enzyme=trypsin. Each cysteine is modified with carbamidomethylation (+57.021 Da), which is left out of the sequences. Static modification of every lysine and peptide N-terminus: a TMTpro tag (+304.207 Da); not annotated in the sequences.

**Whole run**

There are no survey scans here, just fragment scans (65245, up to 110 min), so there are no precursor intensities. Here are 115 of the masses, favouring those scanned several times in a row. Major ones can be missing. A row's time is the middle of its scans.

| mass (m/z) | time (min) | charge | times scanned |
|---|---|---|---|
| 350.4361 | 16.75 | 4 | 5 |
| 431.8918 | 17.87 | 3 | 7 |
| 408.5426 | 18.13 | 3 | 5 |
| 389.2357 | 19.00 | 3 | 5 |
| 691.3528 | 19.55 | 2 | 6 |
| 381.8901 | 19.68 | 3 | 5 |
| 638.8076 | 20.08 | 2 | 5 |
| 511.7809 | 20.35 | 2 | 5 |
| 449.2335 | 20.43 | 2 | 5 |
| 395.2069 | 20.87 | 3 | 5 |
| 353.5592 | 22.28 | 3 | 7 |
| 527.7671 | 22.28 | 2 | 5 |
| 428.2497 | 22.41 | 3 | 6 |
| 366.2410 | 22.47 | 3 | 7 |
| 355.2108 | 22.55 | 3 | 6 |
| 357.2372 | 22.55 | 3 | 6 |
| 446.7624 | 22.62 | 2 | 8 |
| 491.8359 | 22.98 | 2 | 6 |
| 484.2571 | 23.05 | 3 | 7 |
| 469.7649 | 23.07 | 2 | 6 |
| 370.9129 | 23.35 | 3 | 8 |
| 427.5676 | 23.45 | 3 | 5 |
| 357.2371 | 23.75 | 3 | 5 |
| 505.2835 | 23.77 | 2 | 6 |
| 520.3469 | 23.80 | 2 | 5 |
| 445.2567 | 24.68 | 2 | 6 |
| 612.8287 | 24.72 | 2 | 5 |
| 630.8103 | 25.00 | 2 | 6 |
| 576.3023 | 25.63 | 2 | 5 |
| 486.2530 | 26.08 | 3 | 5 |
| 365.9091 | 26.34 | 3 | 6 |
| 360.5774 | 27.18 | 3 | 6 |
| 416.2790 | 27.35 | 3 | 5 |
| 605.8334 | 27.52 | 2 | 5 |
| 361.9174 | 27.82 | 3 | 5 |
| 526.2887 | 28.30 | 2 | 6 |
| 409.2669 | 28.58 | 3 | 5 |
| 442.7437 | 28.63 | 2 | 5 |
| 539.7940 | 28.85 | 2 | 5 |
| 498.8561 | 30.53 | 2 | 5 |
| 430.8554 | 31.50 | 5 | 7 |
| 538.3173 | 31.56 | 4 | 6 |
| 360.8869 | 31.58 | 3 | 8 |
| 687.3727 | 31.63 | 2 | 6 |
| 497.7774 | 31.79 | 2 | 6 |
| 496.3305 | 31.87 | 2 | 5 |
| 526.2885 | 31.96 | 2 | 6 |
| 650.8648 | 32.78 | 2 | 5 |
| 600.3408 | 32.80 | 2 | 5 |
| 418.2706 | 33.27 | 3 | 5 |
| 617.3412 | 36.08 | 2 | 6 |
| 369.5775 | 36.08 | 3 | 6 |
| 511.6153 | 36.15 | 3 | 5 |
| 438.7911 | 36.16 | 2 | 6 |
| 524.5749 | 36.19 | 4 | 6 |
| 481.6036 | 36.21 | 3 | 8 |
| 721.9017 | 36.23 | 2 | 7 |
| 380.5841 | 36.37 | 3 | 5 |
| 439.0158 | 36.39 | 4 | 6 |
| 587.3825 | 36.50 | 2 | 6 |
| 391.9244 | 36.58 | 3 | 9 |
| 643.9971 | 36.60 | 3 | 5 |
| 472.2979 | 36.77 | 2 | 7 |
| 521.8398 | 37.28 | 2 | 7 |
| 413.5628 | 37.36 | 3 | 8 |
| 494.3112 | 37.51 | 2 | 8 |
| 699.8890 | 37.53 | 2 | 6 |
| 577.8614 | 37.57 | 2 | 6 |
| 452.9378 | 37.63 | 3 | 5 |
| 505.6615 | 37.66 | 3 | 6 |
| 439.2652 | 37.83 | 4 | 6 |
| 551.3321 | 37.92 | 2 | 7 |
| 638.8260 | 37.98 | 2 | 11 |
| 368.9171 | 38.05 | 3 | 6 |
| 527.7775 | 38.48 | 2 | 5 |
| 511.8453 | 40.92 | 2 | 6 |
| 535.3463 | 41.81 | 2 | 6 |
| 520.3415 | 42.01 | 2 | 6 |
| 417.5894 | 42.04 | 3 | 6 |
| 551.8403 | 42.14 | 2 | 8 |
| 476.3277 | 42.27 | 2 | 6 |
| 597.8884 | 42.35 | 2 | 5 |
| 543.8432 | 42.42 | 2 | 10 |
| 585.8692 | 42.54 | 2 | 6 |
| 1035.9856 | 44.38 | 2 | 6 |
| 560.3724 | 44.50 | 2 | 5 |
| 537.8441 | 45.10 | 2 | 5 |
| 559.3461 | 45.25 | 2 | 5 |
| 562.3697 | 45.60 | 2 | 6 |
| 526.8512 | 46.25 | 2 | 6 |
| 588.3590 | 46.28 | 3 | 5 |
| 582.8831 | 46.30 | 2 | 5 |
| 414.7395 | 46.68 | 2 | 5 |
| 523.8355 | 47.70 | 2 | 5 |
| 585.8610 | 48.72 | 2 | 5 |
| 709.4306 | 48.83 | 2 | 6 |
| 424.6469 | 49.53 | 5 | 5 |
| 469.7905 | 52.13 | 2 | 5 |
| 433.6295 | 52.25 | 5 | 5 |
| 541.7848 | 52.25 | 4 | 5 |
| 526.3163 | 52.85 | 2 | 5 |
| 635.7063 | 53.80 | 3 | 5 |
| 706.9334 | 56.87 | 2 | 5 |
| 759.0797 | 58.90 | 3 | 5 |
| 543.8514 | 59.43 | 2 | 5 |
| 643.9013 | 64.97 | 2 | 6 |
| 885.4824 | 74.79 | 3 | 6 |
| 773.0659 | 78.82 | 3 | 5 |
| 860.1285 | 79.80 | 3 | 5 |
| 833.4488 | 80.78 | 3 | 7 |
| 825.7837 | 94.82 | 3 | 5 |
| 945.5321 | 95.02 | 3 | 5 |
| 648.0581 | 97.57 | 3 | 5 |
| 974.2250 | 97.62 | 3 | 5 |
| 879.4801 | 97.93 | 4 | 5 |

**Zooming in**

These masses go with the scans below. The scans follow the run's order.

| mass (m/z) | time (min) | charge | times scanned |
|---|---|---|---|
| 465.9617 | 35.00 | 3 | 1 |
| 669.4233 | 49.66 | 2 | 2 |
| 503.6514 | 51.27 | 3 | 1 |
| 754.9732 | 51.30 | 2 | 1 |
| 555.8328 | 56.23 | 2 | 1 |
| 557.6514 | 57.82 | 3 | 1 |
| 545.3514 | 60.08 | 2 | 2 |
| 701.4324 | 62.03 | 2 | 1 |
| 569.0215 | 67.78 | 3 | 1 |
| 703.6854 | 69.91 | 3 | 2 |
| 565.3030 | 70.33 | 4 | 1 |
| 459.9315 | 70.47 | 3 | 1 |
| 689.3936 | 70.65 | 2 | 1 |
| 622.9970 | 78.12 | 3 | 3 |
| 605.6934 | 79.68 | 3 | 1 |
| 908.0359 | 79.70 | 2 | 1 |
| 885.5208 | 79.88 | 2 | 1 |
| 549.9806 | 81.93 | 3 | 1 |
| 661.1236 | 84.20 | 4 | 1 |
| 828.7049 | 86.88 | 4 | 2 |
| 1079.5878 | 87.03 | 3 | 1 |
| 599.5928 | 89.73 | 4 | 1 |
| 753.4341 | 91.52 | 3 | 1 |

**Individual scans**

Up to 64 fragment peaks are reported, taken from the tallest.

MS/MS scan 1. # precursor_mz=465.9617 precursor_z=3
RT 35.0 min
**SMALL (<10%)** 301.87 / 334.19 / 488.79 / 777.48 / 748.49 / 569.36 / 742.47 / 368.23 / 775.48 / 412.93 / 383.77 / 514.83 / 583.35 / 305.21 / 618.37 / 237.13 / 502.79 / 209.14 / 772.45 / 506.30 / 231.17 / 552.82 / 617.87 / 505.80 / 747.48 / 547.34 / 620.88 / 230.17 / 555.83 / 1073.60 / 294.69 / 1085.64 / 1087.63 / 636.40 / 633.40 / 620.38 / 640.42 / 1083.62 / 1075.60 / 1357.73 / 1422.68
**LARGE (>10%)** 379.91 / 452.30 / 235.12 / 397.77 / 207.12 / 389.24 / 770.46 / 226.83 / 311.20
Ion assignments:
231.17  y2+
368.23  y3+
397.77  b2++
514.83  b4++
583.35  b5++
305.21  cleaved tag
Matches:
- GKHPHVI	fairly high

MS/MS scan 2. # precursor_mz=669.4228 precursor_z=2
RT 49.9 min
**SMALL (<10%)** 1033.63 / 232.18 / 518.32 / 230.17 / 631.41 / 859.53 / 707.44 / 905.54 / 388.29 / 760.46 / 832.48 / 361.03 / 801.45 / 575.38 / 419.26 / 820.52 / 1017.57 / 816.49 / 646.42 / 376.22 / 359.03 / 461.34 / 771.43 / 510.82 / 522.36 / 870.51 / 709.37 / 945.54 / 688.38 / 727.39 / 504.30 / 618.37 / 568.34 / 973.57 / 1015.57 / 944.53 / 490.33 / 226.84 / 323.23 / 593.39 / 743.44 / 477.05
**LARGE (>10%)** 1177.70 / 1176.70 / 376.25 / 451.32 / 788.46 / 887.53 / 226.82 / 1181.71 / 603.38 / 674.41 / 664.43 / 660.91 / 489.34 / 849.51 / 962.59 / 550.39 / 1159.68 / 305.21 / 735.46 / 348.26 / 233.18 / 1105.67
Ion assignments:
451.32  y1+
522.36  y2+
593.39  y3+
707.44  y4+
820.52  y5+
419.26  b1+
518.32  b2+
631.41  b3+
816.49  b5+
887.53  b6+
575.38  y3-H2O+
870.51  b6-NH3+
490.33  a2+
859.53  a6+
660.91  precursor-NH3++
305.21  cleaved tag
Matches:
- NVINAAK	high

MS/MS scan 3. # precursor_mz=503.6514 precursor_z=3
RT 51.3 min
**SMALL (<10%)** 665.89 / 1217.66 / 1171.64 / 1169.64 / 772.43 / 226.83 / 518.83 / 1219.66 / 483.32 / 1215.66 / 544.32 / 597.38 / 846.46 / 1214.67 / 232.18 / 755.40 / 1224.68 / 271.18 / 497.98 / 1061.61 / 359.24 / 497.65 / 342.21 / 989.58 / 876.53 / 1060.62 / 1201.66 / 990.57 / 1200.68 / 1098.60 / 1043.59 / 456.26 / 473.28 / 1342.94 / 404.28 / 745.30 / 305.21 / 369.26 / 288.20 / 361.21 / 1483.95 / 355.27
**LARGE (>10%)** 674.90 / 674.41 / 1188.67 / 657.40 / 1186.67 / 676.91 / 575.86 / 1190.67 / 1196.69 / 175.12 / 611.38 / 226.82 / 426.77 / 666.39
Ion assignments:
175.12  y1+
288.20  y2+
359.24  y3+
473.28  y4+
544.32  y5+
657.40  y6+
772.43  y7+
369.26  b1++
426.77  b2++
483.32  b3++
518.83  b4++
575.86  b5++
611.38  b6++
271.18  y2-NH3+
342.21  y3-NH3+
456.26  y4-NH3+
755.40  y7-NH3+
497.65  precursor-H2O+++
497.98  precursor-NH3+++
305.21  cleaved tag
Matches:
- KDLANAIR	high

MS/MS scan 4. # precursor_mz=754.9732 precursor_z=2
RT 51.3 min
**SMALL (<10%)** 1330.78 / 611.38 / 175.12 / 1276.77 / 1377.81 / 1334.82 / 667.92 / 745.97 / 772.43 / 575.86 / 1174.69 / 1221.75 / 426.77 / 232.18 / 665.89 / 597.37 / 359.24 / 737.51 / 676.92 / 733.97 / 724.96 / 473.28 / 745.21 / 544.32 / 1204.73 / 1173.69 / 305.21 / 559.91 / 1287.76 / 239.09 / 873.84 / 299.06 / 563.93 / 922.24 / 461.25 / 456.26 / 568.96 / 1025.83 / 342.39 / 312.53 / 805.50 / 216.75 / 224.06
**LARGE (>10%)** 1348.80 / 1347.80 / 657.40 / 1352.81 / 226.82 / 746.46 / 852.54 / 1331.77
Same neutral mass as scan 3, at another charge and at about the same time. Shared peaks include that scan's b5++, b6++, y1+, y3+, y4+, y5+, y6+ and y7+.
Ion assignments:
175.12  y1+
359.24  y3+
473.28  y4+
544.32  y5+
657.40  y6+
772.43  y7+
737.51  b1+
852.54  b2+
575.86  b5++
1221.75  b6+
611.38  b6++
1334.82  b7+
667.92  b7++
456.26  y4-NH3+
745.97  precursor-H2O++
746.46  precursor-NH3++
305.21  cleaved tag
Matches:
- KDLANAIR	high

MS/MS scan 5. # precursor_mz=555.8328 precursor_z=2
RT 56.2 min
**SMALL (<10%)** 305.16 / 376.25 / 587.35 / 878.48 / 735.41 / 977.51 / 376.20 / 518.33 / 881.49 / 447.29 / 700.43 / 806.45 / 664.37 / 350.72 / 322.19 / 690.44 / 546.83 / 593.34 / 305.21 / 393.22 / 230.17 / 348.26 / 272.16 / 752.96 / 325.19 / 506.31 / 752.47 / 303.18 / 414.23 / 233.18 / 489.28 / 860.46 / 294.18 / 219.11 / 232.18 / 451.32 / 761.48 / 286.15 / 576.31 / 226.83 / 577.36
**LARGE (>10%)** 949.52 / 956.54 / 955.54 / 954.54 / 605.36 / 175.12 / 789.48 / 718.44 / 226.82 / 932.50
Ion assignments:
175.12  y1+
322.19  y2+
393.22  y3+
506.31  y4+
593.34  y5+
664.37  y6+
735.41  y7+
376.25  b1+
447.29  b2+
518.33  b3+
605.36  b4+
718.44  b5+
789.48  b6+
305.16  y2-NH3+
376.20  y3-NH3+
489.28  y4-NH3+
576.31  y5-NH3+
587.35  b4-H2O+
700.43  b5-H2O+
348.26  a1+
577.36  a4+
690.44  a5+
761.48  a6+
546.83  precursor-H2O++
272.16  internal ASL
305.21  cleaved tag
Matches:
- AAASLAFR	high

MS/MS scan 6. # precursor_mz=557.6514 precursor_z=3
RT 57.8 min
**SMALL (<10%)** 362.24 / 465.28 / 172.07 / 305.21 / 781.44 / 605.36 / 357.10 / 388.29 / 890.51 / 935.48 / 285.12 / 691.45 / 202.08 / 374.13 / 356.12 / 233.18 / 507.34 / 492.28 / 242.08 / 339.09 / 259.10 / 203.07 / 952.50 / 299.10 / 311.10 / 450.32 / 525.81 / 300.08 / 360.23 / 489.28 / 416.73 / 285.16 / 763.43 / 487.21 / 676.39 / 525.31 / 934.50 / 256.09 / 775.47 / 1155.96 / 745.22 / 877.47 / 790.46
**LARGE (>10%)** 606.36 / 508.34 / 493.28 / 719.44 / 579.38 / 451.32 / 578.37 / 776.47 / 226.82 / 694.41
Ion assignments:
451.32  y1+
508.34  y2+
579.38  y3+
694.41  y4+
781.44  y5+
952.50  y7+
362.24  b1+
493.28  b2+
606.36  b3+
719.44  b4+
776.47  b5+
890.51  b6+
676.39  y4-H2O+
763.43  y5-H2O+
877.47  y6-H2O+
934.50  y7-H2O+
935.48  y7-NH3+
465.28  a2+
578.37  a3+
691.45  a4+
172.07  internal GN
202.08  internal NS
203.07  internal SD
259.10  internal GNS
285.16  internal IGN
374.13  internal GNSD
305.21  cleaved tag
Matches:
- GMIIGNSDAGK	high

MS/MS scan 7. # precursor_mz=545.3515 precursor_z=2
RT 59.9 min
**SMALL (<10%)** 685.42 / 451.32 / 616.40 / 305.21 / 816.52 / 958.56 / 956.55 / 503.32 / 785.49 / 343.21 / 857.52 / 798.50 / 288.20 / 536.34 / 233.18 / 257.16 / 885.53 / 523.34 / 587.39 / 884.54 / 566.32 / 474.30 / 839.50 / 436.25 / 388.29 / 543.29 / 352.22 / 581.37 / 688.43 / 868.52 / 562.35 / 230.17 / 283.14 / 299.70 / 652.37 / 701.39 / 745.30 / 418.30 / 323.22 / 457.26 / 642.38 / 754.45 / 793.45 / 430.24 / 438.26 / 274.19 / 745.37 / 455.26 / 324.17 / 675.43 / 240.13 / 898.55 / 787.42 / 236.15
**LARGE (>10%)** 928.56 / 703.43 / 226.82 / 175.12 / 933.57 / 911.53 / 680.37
Ion assignments:
175.12  y1+
288.20  y2+
474.30  y4+
587.39  y5+
503.32  b2+
616.40  b3+
703.43  b4+
685.42  b4-H2O+
675.43  a4+
536.34  precursor-H2O++
305.21  cleaved tag
Matches:
- TPLSVLR	low
- LVADLVR	very low
More than one sequence is compatible with the scan.

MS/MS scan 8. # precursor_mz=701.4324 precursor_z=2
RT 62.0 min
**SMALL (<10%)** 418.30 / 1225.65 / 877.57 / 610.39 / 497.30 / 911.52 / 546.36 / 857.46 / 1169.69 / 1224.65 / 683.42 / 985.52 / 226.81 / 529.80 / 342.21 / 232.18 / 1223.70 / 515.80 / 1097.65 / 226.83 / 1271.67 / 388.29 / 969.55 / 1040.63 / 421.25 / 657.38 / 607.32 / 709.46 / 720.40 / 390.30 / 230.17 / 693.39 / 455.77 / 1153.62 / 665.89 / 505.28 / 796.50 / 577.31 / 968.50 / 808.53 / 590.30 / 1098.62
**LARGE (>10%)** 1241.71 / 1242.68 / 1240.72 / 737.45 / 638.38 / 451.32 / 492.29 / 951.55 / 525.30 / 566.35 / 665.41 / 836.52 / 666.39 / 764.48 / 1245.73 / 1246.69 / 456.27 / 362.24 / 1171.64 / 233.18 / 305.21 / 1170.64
Ion assignments:
451.32  y1+
566.35  y2+
665.41  y3+
764.48  y4+
877.57  y5+
1040.63  y6+
362.24  b1+
525.30  b2+
638.38  b3+
737.45  b4+
836.52  b5+
951.55  b6+
497.30  a2+
610.39  a3+
709.46  a4+
808.53  a5+
305.21  cleaved tag
Matches:
- GYIVVDK	high
Probable second peptide in the scan: LQHIDFVRA (2+), giving y4+ 492.29, b2+ 546.36, y5+ 607.32, b3+ 683.42, y6+ 720.40, b4+ 796.50, y7+ 857.46, b5+ 911.52, y8+ 985.52

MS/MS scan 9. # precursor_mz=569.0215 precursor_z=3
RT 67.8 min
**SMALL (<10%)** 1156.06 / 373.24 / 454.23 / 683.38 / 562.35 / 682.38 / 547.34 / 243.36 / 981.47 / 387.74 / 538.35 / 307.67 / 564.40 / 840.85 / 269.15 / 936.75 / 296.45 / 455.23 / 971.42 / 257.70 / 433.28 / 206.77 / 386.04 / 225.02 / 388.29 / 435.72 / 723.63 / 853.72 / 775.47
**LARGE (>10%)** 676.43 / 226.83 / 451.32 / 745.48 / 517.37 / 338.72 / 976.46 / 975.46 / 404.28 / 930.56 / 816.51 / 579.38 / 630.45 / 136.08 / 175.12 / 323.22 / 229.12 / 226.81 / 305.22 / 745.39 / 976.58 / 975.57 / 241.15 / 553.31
Ion assignments:
451.32  y1+
579.38  y2+
676.43  y3+
338.72  y3++
404.28  b1+
517.37  b2+
630.45  b3+
745.48  b4+
816.51  b5+
930.56  b6+
562.35  y2-NH3+
229.12  internal ID
305.22  cleaved tag
Matches:
- VLIDANVPQK	high

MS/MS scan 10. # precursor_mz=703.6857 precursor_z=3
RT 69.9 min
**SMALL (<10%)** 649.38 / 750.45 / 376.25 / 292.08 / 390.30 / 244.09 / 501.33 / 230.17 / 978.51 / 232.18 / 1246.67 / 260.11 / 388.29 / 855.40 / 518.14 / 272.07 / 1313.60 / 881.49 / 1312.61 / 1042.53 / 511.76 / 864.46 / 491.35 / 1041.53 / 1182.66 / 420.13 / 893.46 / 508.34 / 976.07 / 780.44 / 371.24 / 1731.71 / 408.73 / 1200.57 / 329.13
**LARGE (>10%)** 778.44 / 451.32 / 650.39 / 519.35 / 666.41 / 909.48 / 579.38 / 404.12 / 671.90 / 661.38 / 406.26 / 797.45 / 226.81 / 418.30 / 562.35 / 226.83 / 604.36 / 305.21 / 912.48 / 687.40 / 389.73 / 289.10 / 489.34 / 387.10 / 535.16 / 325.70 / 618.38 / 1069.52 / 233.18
Ion assignments:
451.32  y1+
579.38  y2+
666.41  y3+
797.45  y4+
912.48  y5+
1200.57  y7+
406.26  b1+
519.35  b2+
650.39  b3+
778.44  b4+
909.48  b5+
1069.52  b6+
1312.61  b8+
562.35  y2-NH3+
649.38  y3-NH3+
511.76  y6-H2O++
1313.60  y8-H2O+
501.33  b2-H2O+
491.35  a2+
750.45  a4+
881.49  a5+
244.09  internal QD
260.11  internal MQ
289.10  internal CQ
292.08  internal MC
404.12  internal CQD
420.13  internal QMC
535.16  internal MCQD
305.21  cleaved tag
Matches:
- TLMQMCQDMSQK	high

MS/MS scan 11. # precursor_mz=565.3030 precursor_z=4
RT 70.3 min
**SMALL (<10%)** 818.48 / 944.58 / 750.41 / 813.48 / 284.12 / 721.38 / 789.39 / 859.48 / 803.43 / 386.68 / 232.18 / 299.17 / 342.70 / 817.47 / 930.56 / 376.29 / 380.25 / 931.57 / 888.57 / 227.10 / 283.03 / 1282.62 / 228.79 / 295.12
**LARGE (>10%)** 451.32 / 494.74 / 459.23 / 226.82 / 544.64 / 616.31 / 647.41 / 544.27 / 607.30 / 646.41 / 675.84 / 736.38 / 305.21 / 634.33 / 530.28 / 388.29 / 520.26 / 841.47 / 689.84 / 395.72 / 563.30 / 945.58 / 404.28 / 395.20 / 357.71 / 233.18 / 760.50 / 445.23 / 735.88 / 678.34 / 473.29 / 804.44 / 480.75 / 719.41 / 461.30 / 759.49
Ion assignments:
451.32  y1+
789.39  b4+
395.20  b4++
459.23  b5++
494.74  b6++
544.27  b7++
616.31  b9++
689.84  b10++
750.41  y4-NH3+
607.30  b9-H2O++
299.17  internal QAV
305.21  cleaved tag
Matches:
- TMHDQAVSGFIANMK	high
Probable second peptide in the scan: VIELQGIAGTSAAR (3+), giving b3+ 646.41, b4+ 759.49, y9+ 803.43, b6+ 944.58

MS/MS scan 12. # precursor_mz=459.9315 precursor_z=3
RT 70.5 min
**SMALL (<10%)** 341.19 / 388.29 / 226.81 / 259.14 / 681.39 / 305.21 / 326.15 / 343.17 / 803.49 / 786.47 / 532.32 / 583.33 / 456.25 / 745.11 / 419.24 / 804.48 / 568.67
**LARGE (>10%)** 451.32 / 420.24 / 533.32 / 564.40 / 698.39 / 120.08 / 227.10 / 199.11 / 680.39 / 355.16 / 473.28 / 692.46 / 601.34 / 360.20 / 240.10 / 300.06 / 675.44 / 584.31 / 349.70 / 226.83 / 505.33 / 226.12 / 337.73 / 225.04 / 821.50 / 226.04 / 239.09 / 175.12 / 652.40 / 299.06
Ion assignments:
175.12  y1+
360.20  y3+
473.28  y4+
601.34  y5+
698.39  y6+
349.70  y6++
420.24  b1+
533.32  b2+
680.39  b3+
343.17  y3-NH3+
456.25  y4-NH3+
584.31  y5-NH3+
341.19  y6-NH3++
505.33  a2+
652.40  a3+
226.12  internal PQ
120.08  imm(F)
305.21  cleaved tag
Matches:
- DLFPQIGQR	high

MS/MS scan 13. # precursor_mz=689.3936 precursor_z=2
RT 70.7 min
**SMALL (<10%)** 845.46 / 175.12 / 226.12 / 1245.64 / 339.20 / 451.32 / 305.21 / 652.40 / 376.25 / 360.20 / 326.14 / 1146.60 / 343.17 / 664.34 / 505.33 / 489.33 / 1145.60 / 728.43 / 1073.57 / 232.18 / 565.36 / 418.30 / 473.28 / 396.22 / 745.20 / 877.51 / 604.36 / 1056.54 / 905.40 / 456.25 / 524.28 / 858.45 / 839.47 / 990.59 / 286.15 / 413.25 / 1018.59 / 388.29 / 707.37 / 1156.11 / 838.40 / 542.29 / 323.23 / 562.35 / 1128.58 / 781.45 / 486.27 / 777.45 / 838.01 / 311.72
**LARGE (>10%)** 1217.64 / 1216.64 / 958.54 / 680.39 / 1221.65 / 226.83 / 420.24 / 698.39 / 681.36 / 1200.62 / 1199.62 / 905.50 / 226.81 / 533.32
Same neutral mass as scan 12, in a different charge state and at about the same time. Recurring here: that scan's b1+, b2+, b3+, y1+, y3+, y4+ and y6+.
Ion assignments:
175.12  y1+
360.20  y3+
473.28  y4+
698.39  y6+
845.46  y7+
958.54  y8+
420.24  b1+
533.32  b2+
680.39  b3+
777.45  b4+
905.50  b5+
1018.59  b6+
286.15  y2-NH3+
343.17  y3-NH3+
456.25  y4-NH3+
681.36  y6-NH3+
505.33  a2+
652.40  a3+
877.51  a5+
990.59  a6+
339.20  internal PQI
396.22  internal PQIG
524.28  internal PQIGQ
305.21  cleaved tag
Matches:
- DLFPQIGQR	high

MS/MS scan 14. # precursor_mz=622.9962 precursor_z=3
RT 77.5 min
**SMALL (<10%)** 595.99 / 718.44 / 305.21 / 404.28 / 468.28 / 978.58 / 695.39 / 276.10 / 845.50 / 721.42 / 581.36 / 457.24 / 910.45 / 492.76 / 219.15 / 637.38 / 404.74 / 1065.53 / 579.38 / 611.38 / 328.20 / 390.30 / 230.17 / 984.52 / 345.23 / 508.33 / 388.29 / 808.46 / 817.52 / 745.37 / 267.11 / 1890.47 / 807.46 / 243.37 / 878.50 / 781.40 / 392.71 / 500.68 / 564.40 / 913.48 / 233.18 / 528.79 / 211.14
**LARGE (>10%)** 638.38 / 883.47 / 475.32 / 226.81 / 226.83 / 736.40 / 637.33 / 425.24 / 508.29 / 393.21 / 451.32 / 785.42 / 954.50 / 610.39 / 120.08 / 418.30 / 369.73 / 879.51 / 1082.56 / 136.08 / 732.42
Ion assignments:
345.23  y3+
508.29  y4+
637.33  y5+
736.40  y6+
883.47  y7+
954.50  y8+
1082.56  y9+
418.30  b1+
475.32  b2+
638.38  b3+
785.42  b4+
913.48  b5+
984.52  b6+
328.20  y3-NH3+
1065.53  y9-NH3+
721.42  b4-CH4SO+
390.30  a1+
610.39  a3+
276.10  internal M(ox)Q
120.08  imm(F)
136.08  imm(Y)
305.21  cleaved tag
Matches:
- LGYM(ox)QAFVEYGIR	high

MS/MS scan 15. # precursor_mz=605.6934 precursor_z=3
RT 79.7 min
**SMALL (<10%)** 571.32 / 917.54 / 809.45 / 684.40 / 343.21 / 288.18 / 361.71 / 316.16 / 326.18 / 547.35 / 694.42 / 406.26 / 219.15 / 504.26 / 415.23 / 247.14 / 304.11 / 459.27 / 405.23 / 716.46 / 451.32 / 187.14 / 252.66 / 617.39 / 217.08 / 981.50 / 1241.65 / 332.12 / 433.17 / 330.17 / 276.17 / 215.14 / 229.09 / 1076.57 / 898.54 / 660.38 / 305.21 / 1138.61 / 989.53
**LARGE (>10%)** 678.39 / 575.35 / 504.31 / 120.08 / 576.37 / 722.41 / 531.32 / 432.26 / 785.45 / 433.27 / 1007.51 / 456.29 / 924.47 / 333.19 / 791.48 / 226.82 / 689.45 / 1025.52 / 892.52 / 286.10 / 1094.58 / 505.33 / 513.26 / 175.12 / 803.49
Ion assignments:
175.12  y1+
343.21  y3+
456.29  y4+
571.32  y5+
684.40  y6+
785.45  y7+
898.54  y8+
406.26  b1+
505.33  b2+
576.37  b3+
689.45  b4+
803.49  b5+
917.54  b6+
326.18  y3-NH3+
330.17  internal TLD
305.21  cleaved tag
Matches:
- TVALNNITLDIPAR	high
Probable second peptide in the scan: QAAFSDTIFVVGTR (3+), giving y2+ 276.17, y3+ 333.19, y4+ 432.26, b2+ 504.31, y5+ 531.32, b3+ 575.35, y6+ 678.39, b4+ 722.41, y7+ 791.48, b5+ 809.45, y8+ 892.52, b6+ 924.47, b7+ 1025.52, y10+ 1094.58, b8+ 1138.61, y11+ 1241.65

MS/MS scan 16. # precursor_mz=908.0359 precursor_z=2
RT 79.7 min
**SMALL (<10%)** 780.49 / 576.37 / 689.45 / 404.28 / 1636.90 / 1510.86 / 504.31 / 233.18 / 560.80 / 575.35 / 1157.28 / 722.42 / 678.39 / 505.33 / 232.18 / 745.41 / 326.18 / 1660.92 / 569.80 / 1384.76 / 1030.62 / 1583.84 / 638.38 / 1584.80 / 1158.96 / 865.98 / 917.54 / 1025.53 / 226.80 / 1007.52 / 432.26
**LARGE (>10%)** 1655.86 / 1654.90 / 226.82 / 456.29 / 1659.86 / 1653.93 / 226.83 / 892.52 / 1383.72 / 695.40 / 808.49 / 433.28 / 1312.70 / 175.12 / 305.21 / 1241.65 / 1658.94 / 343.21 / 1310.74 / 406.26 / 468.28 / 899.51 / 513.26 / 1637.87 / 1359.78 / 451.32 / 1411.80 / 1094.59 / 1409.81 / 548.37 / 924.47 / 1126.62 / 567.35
The same neutral mass as scan 15, at another charge and at about the same time. The peaks in common include scan 15's b1+, b2+, b3+, b4+, b6+, y1+, y3+ and y4+.
Ion assignments:
175.12  y1+
343.21  y3+
456.29  y4+
1126.62  y10+
1310.74  y12+
1409.81  y13+
406.26  b1+
505.33  b2+
576.37  b3+
689.45  b4+
917.54  b6+
1030.62  b7+
1359.78  b10+
326.18  y3-NH3+
548.37  a3+
305.21  cleaved tag
Matches:
- TVALNNITLDIPAR	high
Probable second peptide in the scan: QAAFSDTIFVVGTR (2+), giving y4+ 432.26, b2+ 504.31, b3+ 575.35, y6+ 678.39, y8+ 892.52, b6+ 924.47, b7+ 1025.53, y11+ 1241.65, y12+ 1312.70, y13+ 1383.72

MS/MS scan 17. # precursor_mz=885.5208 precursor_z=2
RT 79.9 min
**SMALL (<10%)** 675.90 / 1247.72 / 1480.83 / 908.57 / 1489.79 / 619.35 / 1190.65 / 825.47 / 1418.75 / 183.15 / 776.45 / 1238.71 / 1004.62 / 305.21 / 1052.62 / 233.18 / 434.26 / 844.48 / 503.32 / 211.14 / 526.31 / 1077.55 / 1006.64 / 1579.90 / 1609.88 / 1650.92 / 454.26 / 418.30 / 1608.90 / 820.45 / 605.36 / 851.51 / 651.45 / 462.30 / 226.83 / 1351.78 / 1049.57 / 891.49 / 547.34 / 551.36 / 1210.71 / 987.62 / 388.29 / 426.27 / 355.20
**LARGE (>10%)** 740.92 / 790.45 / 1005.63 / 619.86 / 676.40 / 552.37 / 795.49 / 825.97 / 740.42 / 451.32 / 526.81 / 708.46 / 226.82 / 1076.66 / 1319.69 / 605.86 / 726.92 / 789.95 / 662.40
Ion assignments:
451.32  y1+
851.51  y5+
426.27  y5++
434.26  b1+
547.34  b2+
820.45  b4+
1190.65  b8+
1319.69  b9+
305.21  cleaved tag
Matches:
- EIWSVSLAEK	fairly high
Probable second peptide in the scan: GKEEWIEVAPLSGVTK (3+), giving y2+ 552.37, y4+ 708.46, y5+ 795.49, y6+ 908.57, y7+ 1005.63, b4+ 1052.62, y8+ 1076.66, b6+ 1351.78, b7+ 1480.83, b8+ 1579.90, b9+ 1650.92

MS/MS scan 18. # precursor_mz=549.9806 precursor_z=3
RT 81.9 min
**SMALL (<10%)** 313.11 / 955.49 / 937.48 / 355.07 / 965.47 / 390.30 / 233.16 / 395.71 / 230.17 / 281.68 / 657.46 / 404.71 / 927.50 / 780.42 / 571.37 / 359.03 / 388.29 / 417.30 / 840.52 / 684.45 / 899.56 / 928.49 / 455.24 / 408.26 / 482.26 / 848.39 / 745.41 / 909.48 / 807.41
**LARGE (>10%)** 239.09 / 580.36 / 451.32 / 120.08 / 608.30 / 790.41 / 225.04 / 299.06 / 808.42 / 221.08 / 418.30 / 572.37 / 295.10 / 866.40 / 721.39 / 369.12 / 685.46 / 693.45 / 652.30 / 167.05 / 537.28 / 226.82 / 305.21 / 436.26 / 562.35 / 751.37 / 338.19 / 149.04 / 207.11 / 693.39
Ion assignments:
451.32  y1+
580.36  y2+
840.52  y4+
436.26  b1+
608.30  b3+
721.39  b4+
808.42  b5+
955.49  b6+
562.35  y2-H2O+
281.68  y2-H2O++
790.41  b5-H2O+
937.48  b6-H2O+
408.26  a1+
693.39  a4+
780.42  a5+
927.50  a6+
120.08  imm(F)
305.21  cleaved tag
Matches:
- MDGISFLEK	high

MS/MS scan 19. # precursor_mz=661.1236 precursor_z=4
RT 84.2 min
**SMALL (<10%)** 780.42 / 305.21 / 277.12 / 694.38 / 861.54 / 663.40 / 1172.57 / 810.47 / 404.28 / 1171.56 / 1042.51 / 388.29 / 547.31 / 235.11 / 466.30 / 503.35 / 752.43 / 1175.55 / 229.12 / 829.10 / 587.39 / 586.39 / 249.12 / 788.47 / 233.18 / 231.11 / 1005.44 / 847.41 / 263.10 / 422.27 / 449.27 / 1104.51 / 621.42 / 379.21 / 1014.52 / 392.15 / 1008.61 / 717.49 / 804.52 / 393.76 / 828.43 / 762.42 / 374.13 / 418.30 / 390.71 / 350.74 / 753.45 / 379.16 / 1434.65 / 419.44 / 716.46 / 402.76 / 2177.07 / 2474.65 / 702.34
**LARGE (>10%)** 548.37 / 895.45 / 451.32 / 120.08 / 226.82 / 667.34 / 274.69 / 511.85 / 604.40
Ion assignments: nothing assigned
Matches: none found

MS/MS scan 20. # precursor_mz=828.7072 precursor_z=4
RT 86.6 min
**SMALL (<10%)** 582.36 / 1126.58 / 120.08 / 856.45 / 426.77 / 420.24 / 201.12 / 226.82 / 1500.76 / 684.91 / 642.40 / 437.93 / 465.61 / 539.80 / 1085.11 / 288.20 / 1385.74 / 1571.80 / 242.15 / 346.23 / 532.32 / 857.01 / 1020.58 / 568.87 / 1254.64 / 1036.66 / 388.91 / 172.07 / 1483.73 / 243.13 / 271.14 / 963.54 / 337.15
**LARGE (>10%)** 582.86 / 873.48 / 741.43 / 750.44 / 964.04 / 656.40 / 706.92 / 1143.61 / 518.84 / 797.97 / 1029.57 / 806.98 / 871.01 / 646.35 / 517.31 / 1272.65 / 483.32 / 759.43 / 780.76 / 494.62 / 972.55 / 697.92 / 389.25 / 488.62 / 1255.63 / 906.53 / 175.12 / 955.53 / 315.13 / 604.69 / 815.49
Ion assignments:
175.12  y1+
288.20  y2+
389.25  y3+
517.31  y4+
646.35  y5+
759.43  y6+
873.48  y7+
972.55  y8+
1029.57  y9+
1143.61  y10+
1272.65  y11+
1385.74  y12+
1500.76  y13+
1571.80  y14+
420.24  b1+
426.77  b2++
483.32  b3++
1036.66  b4+
518.84  b4++
582.86  b5++
656.40  b6++
706.92  b7++
750.44  b8++
806.98  b9++
871.01  b10++
906.53  b11++
964.04  b12++
1020.58  b13++
1085.11  b14++
856.45  y7-NH3+
1126.58  y10-NH3+
1254.64  y11-H2O+
1255.63  y11-NH3+
1483.73  y13-NH3+
697.92  b7-H2O++
797.97  b9-H2O++
172.07  internal NG
201.12  internal SL
242.15  internal LQ
243.13  internal LE
271.14  internal NGV
315.13  internal QAD
120.08  imm(F)
Matches:
- DKLAQFTSLQADLENGVNLEQTIR	high

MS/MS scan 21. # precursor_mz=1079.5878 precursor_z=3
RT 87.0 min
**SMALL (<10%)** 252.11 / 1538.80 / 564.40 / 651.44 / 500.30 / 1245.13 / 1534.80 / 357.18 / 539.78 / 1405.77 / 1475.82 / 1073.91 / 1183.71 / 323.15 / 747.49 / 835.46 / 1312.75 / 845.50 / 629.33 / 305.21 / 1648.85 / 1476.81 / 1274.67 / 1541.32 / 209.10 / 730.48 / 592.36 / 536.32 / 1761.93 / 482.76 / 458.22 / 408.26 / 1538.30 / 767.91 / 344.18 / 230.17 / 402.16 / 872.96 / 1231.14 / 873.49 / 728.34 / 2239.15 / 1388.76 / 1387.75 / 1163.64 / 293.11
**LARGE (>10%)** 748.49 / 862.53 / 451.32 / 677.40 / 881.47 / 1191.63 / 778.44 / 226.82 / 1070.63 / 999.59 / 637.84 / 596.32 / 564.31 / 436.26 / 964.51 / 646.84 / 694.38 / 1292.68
Ion assignments:
451.32  y1+
564.40  y2+
651.44  y3+
748.49  y4+
862.53  y5+
999.59  y6+
500.30  y6++
1070.63  y7+
1183.71  y8+
592.36  y8++
1312.75  y9+
1475.82  y10+
436.26  b1+
564.31  b2+
677.40  b3+
778.44  b4+
835.46  b5+
964.51  b6+
1191.63  b8+
1292.68  b9+
1405.77  b10+
1534.80  b11+
1648.85  b12+
1761.93  b13+
1245.13  b19++
730.48  y4-H2O+
845.50  y5-NH3+
1274.67  b9-H2O+
1387.75  b10-H2O+
408.26  a1+
536.32  a2+
1163.64  a8+
1073.91  precursor-NH3+++
209.10  internal AH
252.11  internal HN
293.11  internal YE
323.15  internal AHN
344.18  internal TLE
357.18  internal ENI
402.16  internal TGEN
458.22  internal ENIT
305.21  cleaved tag
1388.76  b10-H2O+ M+1
Matches:
- MQITGENITLENLYEIAHNPSIK	high

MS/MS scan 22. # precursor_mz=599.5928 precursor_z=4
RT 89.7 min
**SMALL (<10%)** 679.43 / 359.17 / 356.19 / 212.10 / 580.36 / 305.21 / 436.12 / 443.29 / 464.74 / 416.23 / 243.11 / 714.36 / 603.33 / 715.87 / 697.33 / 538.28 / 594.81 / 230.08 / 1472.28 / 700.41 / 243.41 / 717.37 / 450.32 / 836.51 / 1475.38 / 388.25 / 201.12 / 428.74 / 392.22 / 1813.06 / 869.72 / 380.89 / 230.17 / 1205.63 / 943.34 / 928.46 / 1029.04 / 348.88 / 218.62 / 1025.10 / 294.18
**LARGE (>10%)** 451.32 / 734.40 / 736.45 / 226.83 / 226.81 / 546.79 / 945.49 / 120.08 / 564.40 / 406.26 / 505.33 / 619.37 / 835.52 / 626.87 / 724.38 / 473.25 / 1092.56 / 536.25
Ion assignments:
451.32  y1+
564.40  y2+
679.43  y3+
736.45  y4+
835.52  y5+
406.26  b1+
505.33  b2+
619.37  b3+
734.40  b4+
945.49  b6+
1092.56  b7+
717.37  b4-NH3+
928.46  b6-NH3+
212.10  internal PN
230.08  internal ND
243.11  internal NQ
356.19  internal LNQ
359.17  internal PNF
714.36  internal PNFLNQ
120.08  imm(F)
305.21  cleaved tag
Matches:
- TVNDPNFLNQLVGDIK	high

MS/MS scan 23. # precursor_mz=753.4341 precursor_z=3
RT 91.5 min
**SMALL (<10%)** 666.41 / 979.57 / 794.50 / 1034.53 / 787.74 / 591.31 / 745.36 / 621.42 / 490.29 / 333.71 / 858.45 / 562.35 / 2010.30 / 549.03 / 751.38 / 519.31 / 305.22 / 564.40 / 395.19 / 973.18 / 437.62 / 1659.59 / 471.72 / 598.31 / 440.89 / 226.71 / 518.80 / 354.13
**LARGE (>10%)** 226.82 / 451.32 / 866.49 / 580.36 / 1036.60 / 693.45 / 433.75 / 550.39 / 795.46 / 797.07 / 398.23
Ion assignments:
451.32  y1+
580.36  y2+
693.45  y3+
794.50  y4+
666.41  b3+
795.46  b4+
866.49  b5+
979.57  b6+
1036.60  b7+
562.35  y2-H2O+
305.22  cleaved tag
Matches:
- TLFEAIGIADETIEK	fairly high

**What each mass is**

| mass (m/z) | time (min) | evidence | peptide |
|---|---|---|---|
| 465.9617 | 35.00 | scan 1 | GKHPHVI |
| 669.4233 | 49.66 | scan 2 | NVINAAK |
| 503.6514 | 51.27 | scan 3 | KDLANAIR |
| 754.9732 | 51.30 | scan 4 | KDLANAIR |
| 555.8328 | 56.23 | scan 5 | AAASLAFR |
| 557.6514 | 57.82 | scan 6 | GMIIGNSDAGK |
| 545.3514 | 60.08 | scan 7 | TPLSVLR (uncertain) |
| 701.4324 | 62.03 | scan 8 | GYIVVDK |
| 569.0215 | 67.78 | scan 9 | VLIDANVPQK |
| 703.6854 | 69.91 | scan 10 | TLMQMCQDMSQK |
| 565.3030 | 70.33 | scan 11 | TMHDQAVSGFIANMK |
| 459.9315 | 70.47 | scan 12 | DLFPQIGQR |
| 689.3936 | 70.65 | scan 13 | DLFPQIGQR |
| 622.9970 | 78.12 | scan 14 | LGYM(ox)QAFVEYGIR |
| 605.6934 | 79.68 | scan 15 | TVALNNITLDIPAR |
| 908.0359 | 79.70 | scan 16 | TVALNNITLDIPAR |
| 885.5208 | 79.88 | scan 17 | EIWSVSLAEK |
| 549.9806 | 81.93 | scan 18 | MDGISFLEK |
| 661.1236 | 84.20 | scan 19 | unlabelled |
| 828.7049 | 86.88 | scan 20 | DKLAQFTSLQADLENGVNLEQTIR |
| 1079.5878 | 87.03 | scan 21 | MQITGENITLENLYEIAHNPSIK |
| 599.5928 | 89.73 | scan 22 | TVNDPNFLNQLVGDIK |
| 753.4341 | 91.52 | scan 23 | TLFEAIGIADETIEK |